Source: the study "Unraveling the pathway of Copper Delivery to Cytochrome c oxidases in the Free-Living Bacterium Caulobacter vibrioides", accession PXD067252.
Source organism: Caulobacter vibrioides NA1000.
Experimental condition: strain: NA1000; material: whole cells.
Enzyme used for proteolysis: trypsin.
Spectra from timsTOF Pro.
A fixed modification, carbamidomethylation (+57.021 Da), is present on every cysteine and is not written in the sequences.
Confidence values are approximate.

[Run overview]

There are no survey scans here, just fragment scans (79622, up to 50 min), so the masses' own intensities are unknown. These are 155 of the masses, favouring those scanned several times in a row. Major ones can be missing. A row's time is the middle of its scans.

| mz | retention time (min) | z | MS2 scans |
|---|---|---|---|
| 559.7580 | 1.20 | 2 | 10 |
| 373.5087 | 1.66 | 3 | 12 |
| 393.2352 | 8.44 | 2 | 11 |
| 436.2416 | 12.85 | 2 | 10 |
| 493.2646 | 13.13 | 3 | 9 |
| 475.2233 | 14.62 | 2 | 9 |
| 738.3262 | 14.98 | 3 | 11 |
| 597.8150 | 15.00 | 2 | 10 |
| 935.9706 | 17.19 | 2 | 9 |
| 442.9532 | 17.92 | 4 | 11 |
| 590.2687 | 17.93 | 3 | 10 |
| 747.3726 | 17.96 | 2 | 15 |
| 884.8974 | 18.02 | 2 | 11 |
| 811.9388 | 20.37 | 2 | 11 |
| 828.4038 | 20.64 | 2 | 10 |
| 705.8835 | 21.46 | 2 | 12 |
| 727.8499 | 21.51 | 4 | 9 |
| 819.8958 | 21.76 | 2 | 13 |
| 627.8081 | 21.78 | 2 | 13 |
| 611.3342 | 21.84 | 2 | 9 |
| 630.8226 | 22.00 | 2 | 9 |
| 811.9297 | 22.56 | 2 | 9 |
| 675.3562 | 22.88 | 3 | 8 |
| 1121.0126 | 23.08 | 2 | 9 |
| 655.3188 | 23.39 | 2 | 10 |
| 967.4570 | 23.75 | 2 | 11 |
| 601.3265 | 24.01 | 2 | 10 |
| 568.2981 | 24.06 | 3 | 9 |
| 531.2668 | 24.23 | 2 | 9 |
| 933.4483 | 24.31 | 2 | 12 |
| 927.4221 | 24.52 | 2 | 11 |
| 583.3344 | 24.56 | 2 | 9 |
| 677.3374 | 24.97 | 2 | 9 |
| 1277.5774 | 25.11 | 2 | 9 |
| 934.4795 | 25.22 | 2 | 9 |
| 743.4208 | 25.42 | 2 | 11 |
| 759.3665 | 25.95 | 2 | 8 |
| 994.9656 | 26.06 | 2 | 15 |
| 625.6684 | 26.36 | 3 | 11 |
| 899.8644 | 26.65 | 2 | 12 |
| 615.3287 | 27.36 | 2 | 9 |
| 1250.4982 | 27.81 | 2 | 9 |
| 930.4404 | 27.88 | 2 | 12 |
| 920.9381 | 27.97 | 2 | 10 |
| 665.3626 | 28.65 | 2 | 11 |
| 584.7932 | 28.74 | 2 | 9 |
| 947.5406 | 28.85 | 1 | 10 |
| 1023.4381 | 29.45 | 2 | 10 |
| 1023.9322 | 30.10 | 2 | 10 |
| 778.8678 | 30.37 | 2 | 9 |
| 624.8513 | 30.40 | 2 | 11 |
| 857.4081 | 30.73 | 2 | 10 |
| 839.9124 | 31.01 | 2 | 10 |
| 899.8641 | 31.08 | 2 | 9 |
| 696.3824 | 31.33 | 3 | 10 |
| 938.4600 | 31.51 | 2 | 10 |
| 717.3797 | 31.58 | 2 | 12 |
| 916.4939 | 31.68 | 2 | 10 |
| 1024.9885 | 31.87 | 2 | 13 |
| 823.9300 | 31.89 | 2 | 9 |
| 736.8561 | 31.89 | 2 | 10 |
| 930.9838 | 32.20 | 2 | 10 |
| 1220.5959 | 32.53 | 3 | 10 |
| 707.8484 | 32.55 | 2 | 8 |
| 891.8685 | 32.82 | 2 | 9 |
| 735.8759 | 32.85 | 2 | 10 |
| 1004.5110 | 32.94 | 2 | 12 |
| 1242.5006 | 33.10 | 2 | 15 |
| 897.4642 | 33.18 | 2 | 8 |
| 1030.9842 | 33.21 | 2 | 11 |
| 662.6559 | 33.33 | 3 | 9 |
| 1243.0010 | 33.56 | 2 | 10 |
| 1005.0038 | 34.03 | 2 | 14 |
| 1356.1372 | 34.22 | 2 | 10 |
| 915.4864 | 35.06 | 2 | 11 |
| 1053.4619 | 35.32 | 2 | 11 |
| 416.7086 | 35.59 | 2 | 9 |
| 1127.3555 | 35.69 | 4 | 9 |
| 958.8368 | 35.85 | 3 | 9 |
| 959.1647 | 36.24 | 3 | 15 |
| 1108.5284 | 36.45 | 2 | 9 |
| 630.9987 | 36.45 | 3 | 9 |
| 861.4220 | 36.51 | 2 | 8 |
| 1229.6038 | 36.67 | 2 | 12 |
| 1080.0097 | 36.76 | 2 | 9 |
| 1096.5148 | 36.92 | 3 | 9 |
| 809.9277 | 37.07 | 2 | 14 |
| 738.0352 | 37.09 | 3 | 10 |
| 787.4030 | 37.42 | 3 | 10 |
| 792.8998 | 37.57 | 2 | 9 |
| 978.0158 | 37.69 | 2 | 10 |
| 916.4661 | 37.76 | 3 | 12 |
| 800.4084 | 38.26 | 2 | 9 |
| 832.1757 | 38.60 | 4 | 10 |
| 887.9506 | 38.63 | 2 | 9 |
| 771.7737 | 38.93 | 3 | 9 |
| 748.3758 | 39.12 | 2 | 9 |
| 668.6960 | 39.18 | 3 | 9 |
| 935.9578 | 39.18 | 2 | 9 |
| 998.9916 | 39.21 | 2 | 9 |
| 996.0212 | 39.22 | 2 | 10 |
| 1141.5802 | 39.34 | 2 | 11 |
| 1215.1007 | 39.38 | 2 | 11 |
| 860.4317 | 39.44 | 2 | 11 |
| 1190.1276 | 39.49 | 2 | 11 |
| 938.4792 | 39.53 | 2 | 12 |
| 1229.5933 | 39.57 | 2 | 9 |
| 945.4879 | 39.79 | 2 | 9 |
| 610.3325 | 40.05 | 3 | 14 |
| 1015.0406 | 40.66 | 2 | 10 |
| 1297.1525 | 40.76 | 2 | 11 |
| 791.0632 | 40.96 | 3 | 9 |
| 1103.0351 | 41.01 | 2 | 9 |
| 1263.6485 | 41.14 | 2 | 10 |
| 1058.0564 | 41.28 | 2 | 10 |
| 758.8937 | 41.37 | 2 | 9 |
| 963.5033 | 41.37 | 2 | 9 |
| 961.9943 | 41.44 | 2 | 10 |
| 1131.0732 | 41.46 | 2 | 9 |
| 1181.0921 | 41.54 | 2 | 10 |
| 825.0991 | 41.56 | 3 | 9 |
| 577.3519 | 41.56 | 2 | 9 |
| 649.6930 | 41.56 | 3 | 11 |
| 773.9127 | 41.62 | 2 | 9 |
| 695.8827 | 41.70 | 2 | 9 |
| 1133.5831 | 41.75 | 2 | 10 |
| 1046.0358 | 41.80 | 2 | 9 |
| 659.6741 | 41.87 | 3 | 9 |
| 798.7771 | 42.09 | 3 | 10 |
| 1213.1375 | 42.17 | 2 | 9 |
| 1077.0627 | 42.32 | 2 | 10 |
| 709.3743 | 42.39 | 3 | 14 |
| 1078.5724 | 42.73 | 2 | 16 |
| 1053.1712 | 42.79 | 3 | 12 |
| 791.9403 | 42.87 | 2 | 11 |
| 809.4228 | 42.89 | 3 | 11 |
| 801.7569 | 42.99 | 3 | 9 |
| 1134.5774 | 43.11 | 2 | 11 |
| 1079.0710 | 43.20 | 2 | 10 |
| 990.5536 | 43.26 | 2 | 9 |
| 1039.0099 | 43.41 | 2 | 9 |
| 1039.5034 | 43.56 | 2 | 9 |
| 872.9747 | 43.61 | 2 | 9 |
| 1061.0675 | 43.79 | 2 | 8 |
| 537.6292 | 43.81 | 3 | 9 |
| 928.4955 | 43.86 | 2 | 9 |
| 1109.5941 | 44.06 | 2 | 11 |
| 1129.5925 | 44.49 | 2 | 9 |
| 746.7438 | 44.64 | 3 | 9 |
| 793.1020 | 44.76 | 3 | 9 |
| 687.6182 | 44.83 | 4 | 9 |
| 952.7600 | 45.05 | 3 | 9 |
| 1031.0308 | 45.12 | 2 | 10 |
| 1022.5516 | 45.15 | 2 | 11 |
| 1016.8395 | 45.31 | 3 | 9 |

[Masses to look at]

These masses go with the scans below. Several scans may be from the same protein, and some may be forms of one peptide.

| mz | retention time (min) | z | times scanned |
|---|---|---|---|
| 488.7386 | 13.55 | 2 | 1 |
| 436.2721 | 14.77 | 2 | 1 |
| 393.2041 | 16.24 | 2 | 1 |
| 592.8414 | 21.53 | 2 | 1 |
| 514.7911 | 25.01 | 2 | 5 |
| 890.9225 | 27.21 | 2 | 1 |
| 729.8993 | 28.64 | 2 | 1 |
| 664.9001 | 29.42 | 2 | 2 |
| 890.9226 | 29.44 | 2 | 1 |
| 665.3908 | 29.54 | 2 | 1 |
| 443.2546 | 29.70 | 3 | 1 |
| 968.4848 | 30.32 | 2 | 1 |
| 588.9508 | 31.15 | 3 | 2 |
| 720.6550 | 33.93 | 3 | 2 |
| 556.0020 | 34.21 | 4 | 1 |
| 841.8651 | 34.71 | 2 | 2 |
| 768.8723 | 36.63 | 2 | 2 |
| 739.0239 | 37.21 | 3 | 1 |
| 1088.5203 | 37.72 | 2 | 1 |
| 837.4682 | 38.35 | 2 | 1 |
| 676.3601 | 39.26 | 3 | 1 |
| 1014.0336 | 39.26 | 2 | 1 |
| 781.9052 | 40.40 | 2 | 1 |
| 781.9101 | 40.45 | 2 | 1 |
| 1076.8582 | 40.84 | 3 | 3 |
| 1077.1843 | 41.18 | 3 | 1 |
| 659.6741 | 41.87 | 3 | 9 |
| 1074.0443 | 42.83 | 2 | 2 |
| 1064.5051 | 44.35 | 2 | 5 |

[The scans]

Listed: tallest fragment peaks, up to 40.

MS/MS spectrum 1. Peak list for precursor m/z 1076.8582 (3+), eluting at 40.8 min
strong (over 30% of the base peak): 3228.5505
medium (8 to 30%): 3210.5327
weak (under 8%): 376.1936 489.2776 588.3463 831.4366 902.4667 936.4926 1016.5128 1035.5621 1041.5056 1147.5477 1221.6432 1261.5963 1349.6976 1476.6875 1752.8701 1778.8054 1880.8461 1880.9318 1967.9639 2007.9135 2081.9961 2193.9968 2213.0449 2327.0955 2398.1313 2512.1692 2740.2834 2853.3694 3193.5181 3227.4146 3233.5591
Peak annotations:
m/z 376.1936: y3 +SNR
m/z 489.2776: y4 +I
m/z 588.3463: y5 +V
m/z 831.4366: y7 +NE
m/z 902.4667: y8 +A
m/z 1016.5128: y9 +N
m/z 1147.5477: y10 +M
m/z 1261.5963: y11 +N
m/z 1476.6875: y13 +QS
m/z 1778.8054: y17
m/z 2007.9135: y19 +QT
m/z 2193.9968: y20 +W
m/z 936.4926: b8
m/z 1035.5621: b9 +V
m/z 1221.6432: b10 +W
m/z 1349.6976: b11 +Q
m/z 1752.8701: b16
m/z 1880.9318: b17 +Q
m/z 1967.9639: b18 +S
m/z 2081.9961: b19 +N
m/z 1041.5056: b19^2
m/z 2213.0449: b20 +M
m/z 2327.0955: b21 +N
m/z 2398.1313: b22 +A
m/z 2512.1692: b23 +N
m/z 2740.2834: b25 +EV
m/z 2853.3694: b26 +I
m/z 3228.5505: precursor
Likeliest peptide: LNDHFPLVVWQTGSGTQSNMNANEVISNR, confident
From: Fumarate hydratase class II (fumC, Q9A6I5)

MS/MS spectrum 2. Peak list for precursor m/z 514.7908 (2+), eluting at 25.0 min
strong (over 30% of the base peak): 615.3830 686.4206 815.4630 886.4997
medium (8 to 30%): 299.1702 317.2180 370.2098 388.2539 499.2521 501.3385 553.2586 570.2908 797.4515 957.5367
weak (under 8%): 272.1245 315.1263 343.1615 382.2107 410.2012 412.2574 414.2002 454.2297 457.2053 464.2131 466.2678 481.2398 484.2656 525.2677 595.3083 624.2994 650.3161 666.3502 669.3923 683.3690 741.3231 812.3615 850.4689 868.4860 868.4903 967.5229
Peak annotations:
m/z 317.2180: y3 +LGK
m/z 388.2539: y4 +A
m/z 501.3385: y5 +L
m/z 615.3830: y6 +N
m/z 686.4206: y7 +A
m/z 815.4630: y8 +E
m/z 886.4997: y9 +A
m/z 957.5367: y10 +A
m/z 343.1615: b4
m/z 414.2002: b5 +A
m/z 669.3923: y7-NH3
m/z 797.4515: y8-H2O
m/z 868.4903: y9-H2O
m/z 624.2994: b7-NH3
m/z 272.1245: internal AAE
m/z 299.1702: internal ANL
m/z 370.2098: internal ANLA
m/z 412.2574: internal NLAL
Likeliest peptide: AAAEANLALGK, confident
From: Fumarate hydratase class II (fumC, Q9A6I5)

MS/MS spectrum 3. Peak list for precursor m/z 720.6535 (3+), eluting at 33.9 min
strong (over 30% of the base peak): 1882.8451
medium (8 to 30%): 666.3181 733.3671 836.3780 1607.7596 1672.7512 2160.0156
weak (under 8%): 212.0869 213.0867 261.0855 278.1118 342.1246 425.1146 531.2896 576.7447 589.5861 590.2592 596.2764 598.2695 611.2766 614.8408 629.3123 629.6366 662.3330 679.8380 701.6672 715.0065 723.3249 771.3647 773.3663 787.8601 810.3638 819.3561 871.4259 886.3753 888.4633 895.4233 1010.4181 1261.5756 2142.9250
Peak annotations:
m/z 531.2896: y5
m/z 662.3330: y6 +M
m/z 733.3671: y7 +A
m/z 723.3249: y13^2
m/z 787.8601: y14^2 +E
m/z 836.3780: y15^2 +P
m/z 1882.8451: y17 +PN
m/z 278.1118: b2 +YN
m/z 1607.7596: y15-CH4SO
m/z 261.0855: b2-NH3
Likeliest peptide: YNPNPEDAEM[Oxidation]LHAMADAVR, fairly confident
From: Phosphomannomutase/phosphoglucomutase (CCNA_02347, A0A0H3CAF5)

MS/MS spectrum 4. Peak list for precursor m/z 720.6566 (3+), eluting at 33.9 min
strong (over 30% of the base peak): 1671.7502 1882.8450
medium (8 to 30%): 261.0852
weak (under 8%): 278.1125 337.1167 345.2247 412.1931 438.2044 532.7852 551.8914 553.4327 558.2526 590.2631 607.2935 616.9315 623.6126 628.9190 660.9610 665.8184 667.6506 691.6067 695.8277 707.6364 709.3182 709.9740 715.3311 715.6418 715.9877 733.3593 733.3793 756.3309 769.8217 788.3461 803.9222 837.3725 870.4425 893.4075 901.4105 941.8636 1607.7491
Same precursor as scan 3 and at about the same time. Shared peaks include scan 3's b2, y7 and y17.
Peak annotations:
m/z 345.2247: y3 +AVR
m/z 733.3593: y7
m/z 665.8184: y12^2
m/z 1671.7502: y15 +PED
m/z 893.4075: y16^2 +N
m/z 1882.8450: y17 +P
m/z 278.1125: b2 +YN
m/z 1607.7491: y15-CH4SO
m/z 261.0852: b2-NH3
Likeliest peptide: YNPNPEDAEM[Oxidation]LHAMADAVR, fairly confident; alternatively YNPNPEDAEMLHAM[Oxidation]ADAVR, doubtful
The site of the modification is ambiguous.
From: Phosphomannomutase/phosphoglucomutase (CCNA_02347, A0A0H3CAF5)

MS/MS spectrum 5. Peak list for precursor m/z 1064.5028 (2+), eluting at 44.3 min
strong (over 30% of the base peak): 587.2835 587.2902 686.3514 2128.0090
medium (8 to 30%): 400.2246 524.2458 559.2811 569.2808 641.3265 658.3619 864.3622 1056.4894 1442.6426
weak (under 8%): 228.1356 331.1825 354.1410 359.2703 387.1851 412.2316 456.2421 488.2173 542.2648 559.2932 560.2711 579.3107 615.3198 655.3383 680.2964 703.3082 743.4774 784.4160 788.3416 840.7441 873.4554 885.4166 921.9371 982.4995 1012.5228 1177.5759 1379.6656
Peak annotations:
m/z 542.2648: y9^2
m/z 1442.6426: y12 +PM[Oxidation]D
m/z 885.4166: y15^2 +EVV
m/z 488.2173: b5
m/z 587.2835: b6 +V
m/z 686.3514: b7 +V
m/z 569.2808: b6-H2O
m/z 228.1356: internal GVA
Likeliest peptide: MGVAEVVPM[Oxidation]DTDLDFTFPK, fairly confident
From: Phosphomannomutase/phosphoglucomutase (CCNA_02347, A0A0H3CAF5)

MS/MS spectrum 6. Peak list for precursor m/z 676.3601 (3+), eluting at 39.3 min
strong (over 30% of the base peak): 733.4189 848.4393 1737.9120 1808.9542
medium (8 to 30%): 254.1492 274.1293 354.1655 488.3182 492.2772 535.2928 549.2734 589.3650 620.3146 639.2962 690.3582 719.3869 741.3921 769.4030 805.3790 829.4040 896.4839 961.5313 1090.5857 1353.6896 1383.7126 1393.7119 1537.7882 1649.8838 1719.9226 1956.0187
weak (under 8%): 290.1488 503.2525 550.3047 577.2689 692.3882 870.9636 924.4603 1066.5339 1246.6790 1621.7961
Peak annotations:
m/z 488.3182: y4
m/z 589.3650: y5 +T
m/z 733.4189: y7 +GS
m/z 848.4393: y8 +D
m/z 961.5313: y9 +I
m/z 1090.5857: y10 +E
m/z 1246.6790: y12 +GV
m/z 1383.7126: y13 +H
m/z 1537.7882: y15 +GP
m/z 769.4030: y15^2
m/z 1737.9120: y17 +SL
m/z 1808.9542: y18 +A
m/z 1956.0187: y19 +F
m/z 290.1488: b3 +AFA
m/z 1066.5339: b11
m/z 1719.9226: y17-H2O
Likeliest peptide: AFASLGPHGVEIDGSTVTLR, confident
From: CRP-family transcription regulator FtrB (ftrB, A0A0H3C866)

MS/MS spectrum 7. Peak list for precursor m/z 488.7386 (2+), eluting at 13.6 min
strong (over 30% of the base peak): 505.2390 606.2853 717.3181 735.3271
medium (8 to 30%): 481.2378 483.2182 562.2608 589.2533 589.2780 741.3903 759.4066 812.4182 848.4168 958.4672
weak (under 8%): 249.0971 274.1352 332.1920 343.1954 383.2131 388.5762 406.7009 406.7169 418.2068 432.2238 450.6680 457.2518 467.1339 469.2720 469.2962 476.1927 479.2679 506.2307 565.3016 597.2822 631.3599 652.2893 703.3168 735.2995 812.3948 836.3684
Peak annotations:
m/z 418.2068: y3 +NER
m/z 505.2390: y4 +S
m/z 606.2853: y5 +T
m/z 735.3271: y6 +E
m/z 848.4168: y7 +L
m/z 589.2533: y5-NH3
m/z 717.3181: y6-H2O
Likeliest peptide: GALETSNER, confident
From: 4-deoxy-L-threo-5-hexosulose-uronate ketol-isomerase (kduI, B8H5V5)

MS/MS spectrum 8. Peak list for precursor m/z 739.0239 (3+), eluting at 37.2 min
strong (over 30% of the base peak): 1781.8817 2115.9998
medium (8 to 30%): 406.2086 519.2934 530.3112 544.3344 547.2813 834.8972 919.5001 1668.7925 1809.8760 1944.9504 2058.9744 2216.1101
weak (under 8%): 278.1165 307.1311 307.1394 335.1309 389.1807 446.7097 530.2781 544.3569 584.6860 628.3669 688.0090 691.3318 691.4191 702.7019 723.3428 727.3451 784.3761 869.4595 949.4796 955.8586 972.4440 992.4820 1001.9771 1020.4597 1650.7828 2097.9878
Peak annotations:
m/z 628.3669: y5
m/z 919.5001: y7 +QY
m/z 727.3451: y11^2
m/z 784.3761: y12^2 +N
m/z 1668.7925: y13 +T
m/z 834.8972: y13^2
m/z 1781.8817: y14 +L
m/z 1944.9504: y15 +Y
m/z 2058.9744: y17 +GG
m/z 2115.9998: y18 +G
m/z 547.2813: b6
m/z 1020.4597: b10
m/z 1650.7828: y13-H2O
m/z 992.4820: y16-H2O^2
m/z 2097.9878: y18-H2O
m/z 519.2934: a6
Likeliest peptide: VGGGYLTNEEFEQYVRPEK, confident
From: Fumarate hydratase class II (fumC, Q9A6I5)

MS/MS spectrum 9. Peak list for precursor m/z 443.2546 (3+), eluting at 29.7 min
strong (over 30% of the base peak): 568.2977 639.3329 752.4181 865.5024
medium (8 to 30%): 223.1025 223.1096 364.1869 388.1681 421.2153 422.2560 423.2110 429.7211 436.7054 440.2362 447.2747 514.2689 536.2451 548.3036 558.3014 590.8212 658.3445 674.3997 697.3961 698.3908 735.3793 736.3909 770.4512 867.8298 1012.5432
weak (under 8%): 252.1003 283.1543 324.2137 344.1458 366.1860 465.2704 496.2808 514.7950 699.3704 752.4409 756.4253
Peak annotations:
m/z 440.2362: y3 +HQR
m/z 568.2977: y4 +Q
m/z 639.3329: y5 +A
m/z 752.4181: y6 +L
m/z 865.5024: y7 +L
m/z 558.3014: y9^2 +SY
m/z 423.2110: y3-NH3
m/z 364.1869: internal SYL
Likeliest peptide: LVSYLLAQHQR, confident
From: CRP-family transcription regulator FtrB (ftrB, A0A0H3C866)

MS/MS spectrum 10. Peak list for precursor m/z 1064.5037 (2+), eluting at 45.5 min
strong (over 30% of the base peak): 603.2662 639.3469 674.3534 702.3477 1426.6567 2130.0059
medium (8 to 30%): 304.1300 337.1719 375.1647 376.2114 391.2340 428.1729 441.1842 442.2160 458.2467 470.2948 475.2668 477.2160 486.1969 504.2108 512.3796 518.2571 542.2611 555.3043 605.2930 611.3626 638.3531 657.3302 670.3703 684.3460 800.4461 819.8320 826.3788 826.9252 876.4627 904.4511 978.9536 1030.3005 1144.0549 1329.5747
Peak annotations:
m/z 391.2340: y3 +FPK
m/z 639.3469: y5 +FT
m/z 542.2611: y9^2
m/z 1426.6567: y12 +PMD
m/z 304.1300: b3 +M[Oxidation]GV
m/z 375.1647: b4 +A
m/z 504.2108: b5 +E
m/z 702.3477: b7 +VV
m/z 486.1969: b5-H2O
m/z 684.3460: b7-H2O
m/z 674.3534: a7
Likeliest peptide: M[Oxidation]GVAEVVPMDTDLDFTFPK, fairly confident
From: Phosphomannomutase/phosphoglucomutase (CCNA_02347, A0A0H3CAF5)

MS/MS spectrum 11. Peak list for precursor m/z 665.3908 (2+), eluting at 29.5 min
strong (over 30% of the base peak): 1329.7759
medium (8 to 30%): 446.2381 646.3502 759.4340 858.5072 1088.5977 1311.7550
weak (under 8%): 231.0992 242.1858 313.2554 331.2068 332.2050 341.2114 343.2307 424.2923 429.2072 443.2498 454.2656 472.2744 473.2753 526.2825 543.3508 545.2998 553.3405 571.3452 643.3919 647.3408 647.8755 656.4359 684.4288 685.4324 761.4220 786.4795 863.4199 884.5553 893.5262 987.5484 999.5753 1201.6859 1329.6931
Peak annotations:
m/z 331.2068: y3 +GVR
m/z 446.2381: y4 +N[Deamidated]
m/z 545.2998: y5 +V
m/z 646.3502: y6 +T
m/z 759.4340: y7 +I
m/z 858.5072: y8 +V
m/z 987.5484: y9 +E
m/z 1088.5977: y10 +T
m/z 1201.6859: y11 +I
m/z 242.1858: b2 +KI
m/z 343.2307: b3 +T
m/z 472.2744: b4 +E
m/z 571.3452: b5 +V
m/z 684.4288: b6 +I
m/z 884.5553: b8 +TV
m/z 999.5753: b9 +N[Deamidated]
m/z 429.2072: y4-NH3
m/z 454.2656: b4-H2O
m/z 553.3405: b5-H2O
m/z 543.3508: a5
m/z 656.4359: a6
m/z 1329.7759: precursor
m/z 231.0992: internal TE
m/z 443.2498: internal ITEV
Likeliest peptide: KITEVITVN[Deamidated]GVR, confident
From: Phosphomannomutase/phosphoglucomutase (CCNA_02347, A0A0H3CAF5)

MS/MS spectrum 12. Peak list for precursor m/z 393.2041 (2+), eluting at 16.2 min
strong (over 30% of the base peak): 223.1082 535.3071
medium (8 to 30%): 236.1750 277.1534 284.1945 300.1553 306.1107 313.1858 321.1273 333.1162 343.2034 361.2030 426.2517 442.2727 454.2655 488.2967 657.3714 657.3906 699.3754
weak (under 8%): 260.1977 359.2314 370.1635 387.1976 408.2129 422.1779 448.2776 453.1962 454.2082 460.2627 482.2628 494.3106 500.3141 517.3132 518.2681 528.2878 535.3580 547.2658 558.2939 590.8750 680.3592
Peak annotations:
m/z 260.1977: y2 +IK
m/z 448.2776: y4 +TS
m/z 535.3071: y5 +S
m/z 680.3592: y6-H2O
m/z 223.1082: a2
Likeliest peptide: SYSTSIK, fairly confident
From: Phosphomannomutase/phosphoglucomutase (CCNA_02347, A0A0H3CAF5)

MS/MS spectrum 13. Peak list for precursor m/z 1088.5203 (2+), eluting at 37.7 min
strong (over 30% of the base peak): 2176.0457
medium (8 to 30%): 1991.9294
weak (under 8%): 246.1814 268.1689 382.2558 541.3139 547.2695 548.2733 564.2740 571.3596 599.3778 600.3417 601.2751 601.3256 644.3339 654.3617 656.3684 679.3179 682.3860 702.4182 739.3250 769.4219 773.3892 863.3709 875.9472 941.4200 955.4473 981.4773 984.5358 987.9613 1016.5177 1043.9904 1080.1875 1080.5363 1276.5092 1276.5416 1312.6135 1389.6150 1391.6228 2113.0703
Peak annotations:
m/z 246.1814: y2 +VK
m/z 547.2695: y5 +GDE
m/z 941.4200: y8 +PHC
m/z 1276.5416: y11 +TM[Oxidation]S
m/z 1389.6150: y12 +L
m/z 1991.9294: y18
m/z 987.9613: y18-NH3^2
m/z 1043.9904: y19-H2O^2
m/z 682.3860: b7-H2O
m/z 769.4219: b8-H2O
m/z 2176.0457: precursor
Likeliest peptide: ALPVAFTSLTM[Oxidation]SPHCGDEVK, fairly confident
From: Phosphomannomutase/phosphoglucomutase (CCNA_02347, A0A0H3CAF5)

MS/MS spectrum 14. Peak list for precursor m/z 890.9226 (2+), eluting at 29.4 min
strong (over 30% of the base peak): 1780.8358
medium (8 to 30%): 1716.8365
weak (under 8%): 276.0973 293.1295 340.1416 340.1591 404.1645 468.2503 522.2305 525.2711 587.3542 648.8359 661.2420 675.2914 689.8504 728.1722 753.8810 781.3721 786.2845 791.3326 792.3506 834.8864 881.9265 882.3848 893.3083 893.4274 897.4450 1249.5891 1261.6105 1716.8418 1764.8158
Peak annotations:
m/z 522.2305: y4
m/z 791.3326: y7 +GPD
m/z 1249.5891: y11
m/z 276.0973: b3 +M[Oxidation]GA
m/z 404.1645: b4 +Q
m/z 340.1591: b4-CH4SO
m/z 881.9265: precursor-H2O^2
m/z 1780.8358: precursor
Likeliest peptide: M[Oxidation]GAQKPLTFGPDEMSR, fairly confident
From: Phosphomannomutase/phosphoglucomutase (CCNA_02347, A0A0H3CAF5)

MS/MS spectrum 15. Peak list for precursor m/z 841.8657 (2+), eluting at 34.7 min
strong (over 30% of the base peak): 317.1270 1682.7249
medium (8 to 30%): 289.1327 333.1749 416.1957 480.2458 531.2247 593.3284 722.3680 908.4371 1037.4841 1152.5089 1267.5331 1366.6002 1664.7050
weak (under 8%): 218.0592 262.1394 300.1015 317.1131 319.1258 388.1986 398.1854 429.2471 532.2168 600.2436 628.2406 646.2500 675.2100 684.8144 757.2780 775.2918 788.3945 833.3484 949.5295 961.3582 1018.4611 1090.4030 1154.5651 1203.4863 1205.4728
Peak annotations:
m/z 262.1394: y2 +DK
m/z 333.1749: y3 +A
m/z 480.2458: y4 +F
m/z 593.3284: y5 +I
m/z 722.3680: y6 +E
m/z 908.4371: y8 +GE
m/z 1037.4841: y9 +E
m/z 1152.5089: y10 +D
m/z 1267.5331: y11 +D
m/z 1366.6002: y12 +V
m/z 218.0592: b2 +CG
m/z 317.1270: b3 +V
m/z 416.1957: b4 +V
m/z 531.2247: b5 +D
m/z 646.2500: b6 +D
m/z 775.2918: b7 +E
m/z 961.3582: b9 +GE
m/z 1090.4030: b10 +E
m/z 1203.4863: b11 +I
m/z 398.1854: b4-H2O
m/z 628.2406: b6-H2O
m/z 757.2780: b7-H2O
m/z 289.1327: a3
m/z 388.1986: a4
m/z 833.3484: precursor-NH3^2
m/z 1682.7249: precursor
Likeliest peptide: CGVVDDEGEEIFADK, confident
From: Phosphomannomutase/phosphoglucomutase (CCNA_02347, A0A0H3CAF5)

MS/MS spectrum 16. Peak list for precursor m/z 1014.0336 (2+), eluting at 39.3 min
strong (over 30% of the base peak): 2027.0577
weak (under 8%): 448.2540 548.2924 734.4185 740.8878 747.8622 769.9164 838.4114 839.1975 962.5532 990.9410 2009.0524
Peak annotations:
m/z 740.8878: y14^2
m/z 838.4114: b9
m/z 2027.0577: precursor
Likeliest peptide: AFASLGPHGVEIDGSTVTLR, tentative
From: CRP-family transcription regulator FtrB (ftrB, A0A0H3C866), if the peptide is right

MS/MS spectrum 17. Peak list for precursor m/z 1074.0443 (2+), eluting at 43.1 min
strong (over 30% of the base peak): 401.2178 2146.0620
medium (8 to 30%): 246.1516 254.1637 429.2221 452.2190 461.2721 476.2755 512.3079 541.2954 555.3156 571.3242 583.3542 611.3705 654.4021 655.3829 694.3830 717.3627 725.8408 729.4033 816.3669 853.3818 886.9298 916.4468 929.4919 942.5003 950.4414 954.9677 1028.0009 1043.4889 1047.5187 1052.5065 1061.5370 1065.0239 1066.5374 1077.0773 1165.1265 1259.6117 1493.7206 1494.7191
Peak annotations:
m/z 401.2178: y3 +EPR
m/z 571.3242: y5 +GI
m/z 929.4919: y8 +CVV
m/z 1259.6117: y11 +TDN
m/z 1493.7206: y13 +SF
m/z 541.2954: b6
m/z 254.1637: y2-H2O
m/z 1494.7191: y13 13C
Likeliest peptide: LVADAAISFTDNCVVGIEPR, fairly confident
From: Fumarate hydratase class II (fumC, Q9A6I5)

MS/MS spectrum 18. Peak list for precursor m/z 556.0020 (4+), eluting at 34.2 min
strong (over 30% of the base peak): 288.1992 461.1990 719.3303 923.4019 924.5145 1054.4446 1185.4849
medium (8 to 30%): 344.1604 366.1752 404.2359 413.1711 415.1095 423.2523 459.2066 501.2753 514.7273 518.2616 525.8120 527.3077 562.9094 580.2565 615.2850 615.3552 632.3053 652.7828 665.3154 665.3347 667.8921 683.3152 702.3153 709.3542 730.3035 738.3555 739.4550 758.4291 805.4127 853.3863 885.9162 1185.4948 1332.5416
Peak annotations:
m/z 288.1992: y2 +LR
m/z 518.2616: y4 +DD
m/z 632.3053: y5 +N
m/z 719.3303: y6 +S
m/z 923.4019: b8
m/z 1054.4446: b9 +M
m/z 1185.4849: b10 +M
m/z 1332.5416: b11 +F
m/z 615.2850: y5-NH3
m/z 702.3153: y6-NH3
Likeliest peptide: TYHATHPDMMFAVSNDDLR, fairly confident
From: 4-deoxy-L-threo-5-hexosulose-uronate ketol-isomerase (kduI, B8H5V5)

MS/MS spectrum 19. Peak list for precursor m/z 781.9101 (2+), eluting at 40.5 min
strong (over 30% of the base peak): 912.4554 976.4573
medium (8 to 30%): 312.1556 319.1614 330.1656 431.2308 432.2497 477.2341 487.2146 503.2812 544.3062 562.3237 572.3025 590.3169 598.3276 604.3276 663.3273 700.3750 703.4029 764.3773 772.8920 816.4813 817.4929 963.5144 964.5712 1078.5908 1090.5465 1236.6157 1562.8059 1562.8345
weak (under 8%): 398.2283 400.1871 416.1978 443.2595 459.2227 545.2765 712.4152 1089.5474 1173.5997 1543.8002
Peak annotations:
m/z 319.1614: y3 +N[Deamidated]GK
m/z 432.2497: y4 +L
m/z 503.2812: y5 +A
m/z 604.3276: y6 +T
m/z 703.4029: y7 +V
m/z 816.4813: y8 +L
m/z 963.5144: y9 +M[Oxidation]
m/z 400.1871: b4
m/z 487.2146: b5 +S
m/z 459.2227: a5
m/z 772.8920: precursor-H2O^2
m/z 1562.8059: precursor
Likeliest peptide: GVENSLM[Oxidation]LVTALN[Deamidated]GK, fairly confident
From: Fumarate hydratase class II (fumC, Q9A6I5)

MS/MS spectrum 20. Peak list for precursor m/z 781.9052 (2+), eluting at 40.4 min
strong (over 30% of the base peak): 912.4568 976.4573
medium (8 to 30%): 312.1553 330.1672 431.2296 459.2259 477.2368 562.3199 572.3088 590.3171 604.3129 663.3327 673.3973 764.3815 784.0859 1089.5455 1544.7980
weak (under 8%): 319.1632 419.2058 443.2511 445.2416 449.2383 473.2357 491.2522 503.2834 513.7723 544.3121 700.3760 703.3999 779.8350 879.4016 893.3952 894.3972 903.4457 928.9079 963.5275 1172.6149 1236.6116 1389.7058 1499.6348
The same neutral mass and time as scan 19, whose y3, y5, y6, y7 and y9 are here too. So it is probably the same peptide, though this scan can't settle it alone.
Peak annotations: none
Likeliest peptide: none found

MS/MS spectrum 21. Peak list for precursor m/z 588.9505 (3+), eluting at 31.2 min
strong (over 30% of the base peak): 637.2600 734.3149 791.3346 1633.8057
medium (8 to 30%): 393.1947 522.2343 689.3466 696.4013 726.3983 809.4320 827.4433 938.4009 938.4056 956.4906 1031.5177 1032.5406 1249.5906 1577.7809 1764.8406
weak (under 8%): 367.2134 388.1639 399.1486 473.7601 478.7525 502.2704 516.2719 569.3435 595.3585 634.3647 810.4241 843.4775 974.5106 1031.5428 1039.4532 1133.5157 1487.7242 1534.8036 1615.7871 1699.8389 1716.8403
Compared with scan 14, this peptide measures about 16.00 Da lighter. The peaks in common include that scan's y4, y7 and y11. Moved by the same mass: scan 14's b4 to 388.1639.
Peak annotations:
m/z 393.1947: y3 +MSR
m/z 522.2343: y4 +E
m/z 637.2600: y5 +D
m/z 734.3149: y6 +P
m/z 791.3346: y7 +G
m/z 938.4056: y8 +F
m/z 1039.4532: y9 +T
m/z 1249.5906: y11 +PL
m/z 689.3466: y12^2 +K
m/z 1633.8057: y15 +GAQ
m/z 388.1639: b4
m/z 726.3983: b7 +KPL
m/z 827.4433: b8 +T
m/z 974.5106: b9 +F
m/z 1031.5428: b10 +G
m/z 516.2719: b10^2
m/z 1487.7242: y13-H2O
m/z 1615.7871: y15-H2O
m/z 809.4320: b8-H2O
m/z 810.4241: b8-NH3
m/z 478.7525: b9-H2O^2
m/z 1764.8406: precursor
m/z 399.1486: internal GPDE
Likeliest peptide: MGAQKPLTFGPDEMSR, confident
From: Phosphomannomutase/phosphoglucomutase (CCNA_02347, A0A0H3CAF5)

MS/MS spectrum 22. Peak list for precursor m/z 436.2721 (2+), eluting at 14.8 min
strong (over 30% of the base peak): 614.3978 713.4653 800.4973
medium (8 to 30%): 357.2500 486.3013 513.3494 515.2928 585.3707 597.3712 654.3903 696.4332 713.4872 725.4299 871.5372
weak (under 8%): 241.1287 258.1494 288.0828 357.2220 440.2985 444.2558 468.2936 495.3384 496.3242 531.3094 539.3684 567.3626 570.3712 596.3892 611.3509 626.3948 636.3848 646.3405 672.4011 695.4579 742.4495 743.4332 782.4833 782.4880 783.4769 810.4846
Peak annotations:
m/z 357.2500: y3 +PLK
m/z 513.3494: y4 +R
m/z 614.3978: y5 +T
m/z 713.4653: y6 +V
m/z 800.4973: y7 +S
m/z 515.2928: b5
m/z 725.4299: b7 +PL
m/z 495.3384: y4-H2O
m/z 496.3242: y4-NH3
m/z 596.3892: y5-H2O
m/z 597.3712: y5-NH3
m/z 695.4579: y6-H2O
m/z 696.4332: y6-NH3
m/z 782.4880: y7-H2O
m/z 783.4769: y7-NH3
m/z 871.5372: precursor
m/z 357.2220: internal VTR
m/z 444.2558: internal SVTR
m/z 468.2936: internal TRPL
Likeliest peptide: ASVTRPLK, confident
From: Phosphomannomutase/phosphoglucomutase (CCNA_02347, A0A0H3CAF5)

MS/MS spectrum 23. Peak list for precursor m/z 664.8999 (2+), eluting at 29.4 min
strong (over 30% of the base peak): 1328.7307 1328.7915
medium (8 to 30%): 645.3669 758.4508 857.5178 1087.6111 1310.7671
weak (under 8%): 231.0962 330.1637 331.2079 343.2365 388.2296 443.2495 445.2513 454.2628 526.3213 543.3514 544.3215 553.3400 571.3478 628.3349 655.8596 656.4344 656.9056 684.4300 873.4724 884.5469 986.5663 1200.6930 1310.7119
Against scan 11, this peptide measures about 0.98 Da lighter. The peaks in common include that scan's b3, b5, b6, b8 and y3. Shifted by that mass: scan 11's y4 to 445.2513, y5 to 544.3215, y6 to 645.3669, y7 to 758.4508, y8 to 857.5178.
Peak annotations:
m/z 331.2079: y3 +GVR
m/z 445.2513: y4 +N
m/z 544.3215: y5 +V
m/z 645.3669: y6 +T
m/z 758.4508: y7 +I
m/z 857.5178: y8 +V
m/z 986.5663: y9 +E
m/z 1087.6111: y10 +T
m/z 1200.6930: y11 +I
m/z 343.2365: b3 +KIT
m/z 571.3478: b5 +EV
m/z 684.4300: b6 +I
m/z 884.5469: b8 +TV
m/z 628.3349: y6-NH3
m/z 454.2628: b4-H2O
m/z 553.3400: b5-H2O
m/z 543.3514: a5
m/z 656.4344: a6
m/z 1328.7915: precursor
m/z 330.1637: internal TEV
m/z 443.2495: internal ITEV
Likeliest peptide: KITEVITVNGVR, confident
From: Phosphomannomutase/phosphoglucomutase (CCNA_02347, A0A0H3CAF5)

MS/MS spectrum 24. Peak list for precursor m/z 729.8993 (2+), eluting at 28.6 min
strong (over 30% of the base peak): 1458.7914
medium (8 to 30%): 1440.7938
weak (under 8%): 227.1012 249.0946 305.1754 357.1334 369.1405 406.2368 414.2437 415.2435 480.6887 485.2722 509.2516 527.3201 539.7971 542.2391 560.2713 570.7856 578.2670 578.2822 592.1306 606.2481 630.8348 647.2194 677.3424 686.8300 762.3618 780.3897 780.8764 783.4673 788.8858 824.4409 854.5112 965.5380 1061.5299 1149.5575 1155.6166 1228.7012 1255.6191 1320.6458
Peak annotations:
m/z 406.2368: y4
m/z 578.2822: y6 +GD
m/z 677.3424: y7 +V
m/z 560.2713: y6-H2O
m/z 1155.6166: y12-H2O
m/z 1458.7914: precursor
Likeliest peptide: RELGVINVGDTTGK, tentative
From: 4-deoxy-L-threo-5-hexosulose-uronate ketol-isomerase (kduI, B8H5V5), if the peptide is right

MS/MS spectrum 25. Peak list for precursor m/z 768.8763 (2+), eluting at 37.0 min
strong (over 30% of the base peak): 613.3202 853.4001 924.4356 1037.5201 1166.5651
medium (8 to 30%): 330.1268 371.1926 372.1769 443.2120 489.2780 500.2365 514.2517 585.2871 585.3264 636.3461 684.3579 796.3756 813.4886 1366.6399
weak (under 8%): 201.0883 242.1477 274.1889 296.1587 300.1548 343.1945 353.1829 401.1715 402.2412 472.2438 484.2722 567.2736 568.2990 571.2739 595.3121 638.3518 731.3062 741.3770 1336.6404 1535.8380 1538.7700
Peak annotations:
m/z 274.1889: y2 +VR
m/z 402.2412: y4 +GA
m/z 489.2780: y5 +S
m/z 636.3461: y6 +F
m/z 796.3756: y7 +C
m/z 853.4001: y8 +G
m/z 924.4356: y9 +A
m/z 1037.5201: y10 +L
m/z 1166.5651: y11 +E
m/z 1366.6399: y13 +AE
m/z 242.1477: b3 +AVA
m/z 371.1926: b4 +E
m/z 500.2365: b5 +E
m/z 613.3202: b6 +L
m/z 684.3579: b7 +A
m/z 741.3770: b8 +G
m/z 353.1829: b4-H2O
m/z 595.3121: b6-H2O
m/z 472.2438: a5
m/z 585.3264: a6
m/z 201.0883: internal AE
m/z 300.1548: internal VAE
m/z 330.1268: internal AEE
m/z 372.1769: internal EEL
m/z 443.2120: internal AEEL
Likeliest peptide: AVAEELAGCFSGAVR, confident
From: CRP-family transcription regulator FtrB (ftrB, A0A0H3C866)

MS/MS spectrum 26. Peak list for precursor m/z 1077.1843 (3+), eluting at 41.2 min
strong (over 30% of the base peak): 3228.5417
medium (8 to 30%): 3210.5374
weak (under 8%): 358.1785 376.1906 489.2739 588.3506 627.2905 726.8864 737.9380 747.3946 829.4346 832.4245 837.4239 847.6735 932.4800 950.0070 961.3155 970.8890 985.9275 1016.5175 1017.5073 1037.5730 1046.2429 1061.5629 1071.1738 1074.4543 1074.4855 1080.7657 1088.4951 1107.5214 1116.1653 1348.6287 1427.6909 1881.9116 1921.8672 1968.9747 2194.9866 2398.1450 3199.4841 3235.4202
Peak annotations:
m/z 376.1906: y3 +SNR
m/z 489.2739: y4 +I
m/z 588.3506: y5 +V
m/z 1016.5175: y9
m/z 1348.6287: y12 +SNM
m/z 2194.9866: y20
m/z 627.2905: b5
m/z 837.4239: b7 +PL
m/z 1881.9116: b17
m/z 1968.9747: b18 +S
m/z 1107.5214: b20^2 +NM
m/z 1427.6909: b26^2
m/z 358.1785: y3-H2O
m/z 1071.1738: precursor-H2O^3
Likeliest peptide: LNDHFPLVVWQ[Deamidated]TGSGTQSNMNANEVISNR, tentative; alternatively LNDHFPLVVWQTGSGTQ[Deamidated]SNMNANEVISNR, tentative
The site of the modification is ambiguous.
From: Fumarate hydratase class II (fumC, Q9A6I5)

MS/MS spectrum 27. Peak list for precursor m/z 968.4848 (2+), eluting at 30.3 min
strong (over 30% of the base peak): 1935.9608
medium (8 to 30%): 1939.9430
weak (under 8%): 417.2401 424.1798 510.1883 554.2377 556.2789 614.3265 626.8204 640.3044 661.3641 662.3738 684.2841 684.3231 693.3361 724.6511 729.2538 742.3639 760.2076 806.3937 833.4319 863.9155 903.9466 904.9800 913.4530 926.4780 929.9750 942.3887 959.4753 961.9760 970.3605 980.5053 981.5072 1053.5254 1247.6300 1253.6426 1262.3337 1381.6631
Peak annotations:
m/z 417.2401: y3 +LER
m/z 661.3641: y5 +PF
m/z 926.4780: y8 +AGH
m/z 626.8204: y12^2
m/z 1381.6631: y13 +E
m/z 684.3231: b6
m/z 980.5053: y9-NH3
m/z 959.4753: precursor-H2O^2
Likeliest peptide: LPDQTEPASAAGHPFLER, fairly confident
From: 4-deoxy-L-threo-5-hexosulose-uronate ketol-isomerase (kduI, B8H5V5)

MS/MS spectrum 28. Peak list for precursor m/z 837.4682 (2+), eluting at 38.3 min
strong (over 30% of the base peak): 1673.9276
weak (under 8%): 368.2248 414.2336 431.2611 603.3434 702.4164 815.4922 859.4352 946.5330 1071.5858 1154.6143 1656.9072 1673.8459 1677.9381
Peak annotations:
m/z 431.2611: y4
m/z 603.3434: y6 +TA
m/z 702.4164: y7 +V
m/z 815.4922: y8 +L
m/z 946.5330: y9 +M
m/z 414.2336: b4
m/z 859.4352: b8
m/z 1071.5858: b10 +LV
m/z 1154.6143: b11-H2O
m/z 1673.9276: precursor
Likeliest peptide: KGVENSLMLVTALNGK, fairly confident
From: Fumarate hydratase class II (fumC, Q9A6I5)

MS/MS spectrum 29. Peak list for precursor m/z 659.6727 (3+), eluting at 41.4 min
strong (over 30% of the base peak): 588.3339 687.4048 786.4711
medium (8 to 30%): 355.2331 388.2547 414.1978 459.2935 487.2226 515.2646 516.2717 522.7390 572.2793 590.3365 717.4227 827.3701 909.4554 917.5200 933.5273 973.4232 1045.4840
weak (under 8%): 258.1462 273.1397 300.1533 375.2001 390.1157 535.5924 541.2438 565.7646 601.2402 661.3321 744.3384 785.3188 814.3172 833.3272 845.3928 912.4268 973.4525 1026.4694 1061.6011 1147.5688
Peak annotations:
m/z 388.2547: y3 +LQK
m/z 459.2935: y4 +A
m/z 588.3339: y5 +E
m/z 687.4048: y6 +V
m/z 786.4711: y7 +V
m/z 933.5273: y8 +F
m/z 1061.6011: y10 +GA
m/z 355.2331: b4
m/z 515.2646: b5 +C
m/z 572.2793: b6 +G
m/z 744.3384: b8 +N[Deamidated]G
m/z 845.3928: b9 +T
m/z 973.4525: b11 +AG
m/z 258.1462: y2-NH3
m/z 827.3701: b9-H2O
m/z 1026.4694: b12-H2O
m/z 300.1533: internal VEA
m/z 375.2001: internal GAFV
Likeliest peptide: VIAACGN[Deamidated]GTAGAFVVEALQK, fairly confident
From: Phosphomannomutase/phosphoglucomutase (CCNA_02347, A0A0H3CAF5)

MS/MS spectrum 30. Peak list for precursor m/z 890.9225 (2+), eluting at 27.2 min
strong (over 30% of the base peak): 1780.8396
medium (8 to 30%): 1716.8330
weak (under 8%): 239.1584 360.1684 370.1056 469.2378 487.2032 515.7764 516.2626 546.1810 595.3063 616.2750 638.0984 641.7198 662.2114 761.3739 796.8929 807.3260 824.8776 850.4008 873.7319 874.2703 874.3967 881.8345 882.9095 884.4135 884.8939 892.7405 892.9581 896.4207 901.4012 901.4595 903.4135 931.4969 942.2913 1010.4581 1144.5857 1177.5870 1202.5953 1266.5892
Peak annotations:
m/z 807.3260: y7
m/z 761.3739: y13^2
m/z 796.8929: y14^2 +A
m/z 516.2626: b5
m/z 595.3063: b6-H2O
m/z 1780.8396: precursor
Likeliest peptide: MGAQKPLTFGPDEM[Oxidation]SR, fairly confident
From: Phosphomannomutase/phosphoglucomutase (CCNA_02347, A0A0H3CAF5)

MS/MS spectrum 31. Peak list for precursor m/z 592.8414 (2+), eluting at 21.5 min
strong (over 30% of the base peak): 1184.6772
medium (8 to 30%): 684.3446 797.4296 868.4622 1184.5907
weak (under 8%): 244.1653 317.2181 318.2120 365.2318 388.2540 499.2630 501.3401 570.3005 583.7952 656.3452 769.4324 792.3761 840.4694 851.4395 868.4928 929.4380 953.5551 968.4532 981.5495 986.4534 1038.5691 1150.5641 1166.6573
Against scan 2, the neutral mass is about 156.10 Da heavier. The peaks in common include that scan's y3, y4 and y5. Moved by the same mass: that scan's b4 to 499.2630 (b5 here), b5 to 570.3005 (b6 here).
Peak annotations:
m/z 317.2181: y3 +LGK
m/z 388.2540: y4 +A
m/z 501.3401: y5 +L
m/z 499.2630: b5
m/z 570.3005: b6 +A
m/z 684.3446: b7 +N
m/z 797.4296: b8 +L
m/z 868.4622: b9 +A
m/z 981.5495: b10 +L
m/z 1038.5691: b11 +G
m/z 868.4928: y9-H2O
m/z 851.4395: b9-NH3
m/z 656.3452: a7
m/z 769.4324: a8
m/z 840.4694: a9
m/z 953.5551: a10
m/z 1184.6772: precursor
Likeliest peptide: RAAAEANLALGK, confident
From: Fumarate hydratase class II (fumC, Q9A6I5)

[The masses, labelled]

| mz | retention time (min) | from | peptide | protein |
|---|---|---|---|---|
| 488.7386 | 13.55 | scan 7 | GALETSNER | kduI |
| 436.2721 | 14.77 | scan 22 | ASVTRPLK | Phosphomannomutase/phosphoglucomutase (A0A0H3CAF5) |
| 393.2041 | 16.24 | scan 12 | SYSTSIK | Phosphomannomutase/phosphoglucomutase (A0A0H3CAF5) |
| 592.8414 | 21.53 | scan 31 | RAAAEANLALGK | fumC |
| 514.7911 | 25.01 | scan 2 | AAAEANLALGK | fumC |
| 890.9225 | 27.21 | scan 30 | MGAQKPLTFGPDEM[Oxidation]SR | Phosphomannomutase/phosphoglucomutase (A0A0H3CAF5) |
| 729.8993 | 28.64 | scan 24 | RELGVINVGDTTGK (uncertain) | kduI, if the peptide is right |
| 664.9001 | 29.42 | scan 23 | KITEVITVNGVR | Phosphomannomutase/phosphoglucomutase (A0A0H3CAF5) |
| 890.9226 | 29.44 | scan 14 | M[Oxidation]GAQKPLTFGPDEMSR | Phosphomannomutase/phosphoglucomutase (A0A0H3CAF5) |
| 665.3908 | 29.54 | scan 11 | KITEVITVN[Deamidated]GVR | Phosphomannomutase/phosphoglucomutase (A0A0H3CAF5) |
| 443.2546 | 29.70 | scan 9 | LVSYLLAQHQR | ftrB |
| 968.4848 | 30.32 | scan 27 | LPDQTEPASAAGHPFLER | kduI |
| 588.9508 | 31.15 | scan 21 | MGAQKPLTFGPDEMSR | Phosphomannomutase/phosphoglucomutase (A0A0H3CAF5) |
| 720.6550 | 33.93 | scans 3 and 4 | YNPNPEDAEM[Oxidation]LHAMADAVR | Phosphomannomutase/phosphoglucomutase (A0A0H3CAF5) |
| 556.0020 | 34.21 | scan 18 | TYHATHPDMMFAVSNDDLR | kduI |
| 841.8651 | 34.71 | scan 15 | CGVVDDEGEEIFADK | Phosphomannomutase/phosphoglucomutase (A0A0H3CAF5) |
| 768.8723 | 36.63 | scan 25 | AVAEELAGCFSGAVR | ftrB |
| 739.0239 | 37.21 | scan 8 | VGGGYLTNEEFEQYVRPEK | fumC |
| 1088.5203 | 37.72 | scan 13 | ALPVAFTSLTM[Oxidation]SPHCGDEVK | Phosphomannomutase/phosphoglucomutase (A0A0H3CAF5) |
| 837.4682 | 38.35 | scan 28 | KGVENSLMLVTALNGK | fumC |
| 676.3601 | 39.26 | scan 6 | AFASLGPHGVEIDGSTVTLR | ftrB |
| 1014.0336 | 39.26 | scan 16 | AFASLGPHGVEIDGSTVTLR (uncertain) | ftrB, if the peptide is right |
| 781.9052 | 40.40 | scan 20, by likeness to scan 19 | GVENSLM[Oxidation]LVTALN[Deamidated]GK | fumC |
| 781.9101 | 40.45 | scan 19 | GVENSLM[Oxidation]LVTALN[Deamidated]GK | fumC |
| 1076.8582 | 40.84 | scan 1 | LNDHFPLVVWQTGSGTQSNMNANEVISNR | fumC |
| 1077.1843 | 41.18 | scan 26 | LNDHFPLVVWQ[Deamidated]TGSGTQSNMNANEVISNR (site uncertain) | fumC |
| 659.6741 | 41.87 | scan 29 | VIAACGN[Deamidated]GTAGAFVVEALQK | Phosphomannomutase/phosphoglucomutase (A0A0H3CAF5) |
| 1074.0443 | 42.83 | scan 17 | LVADAAISFTDNCVVGIEPR | fumC |
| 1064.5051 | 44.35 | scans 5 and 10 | M[Oxidation]GVAEVVPMDTDLDFTFPK | Phosphomannomutase/phosphoglucomutase (A0A0H3CAF5) |

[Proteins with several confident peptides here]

- Scans 1, 2, 8, 17, 19, 26, 28 and 31: 7 peptides of Fumarate hydratase class II (fumC, Q9A6I5). These scans cover residues 53-64, 85-113, 375-394, 400-415 and 440-458 of its 463 residues.
- Scans 3, 4, 5, 10, 11, 12, 13, 14, 15, 21, 22, 23, 29 and 30: 9 peptides of Phosphomannomutase/phosphoglucomutase (CCNA_02347, A0A0H3CAF5). These scans cover residues 72-78, 132-147, 183-248, 265-279, 387-406 and 431-442 of its 498 residues.
- Scans 6, 9 and 25: 3 peptides of CRP-family transcription regulator FtrB (ftrB, A0A0H3C866). These scans cover residues 127-141, 155-165 and 195-214 of its 255 residues. Scan 16 may belong here too.
- Scans 7, 18 and 27: 3 peptides of 4-deoxy-L-threo-5-hexosulose-uronate ketol-isomerase (kduI, B8H5V5). These scans cover residues 5-23, 60-77 and 154-162 of its 279 residues. Scan 24 may belong here too.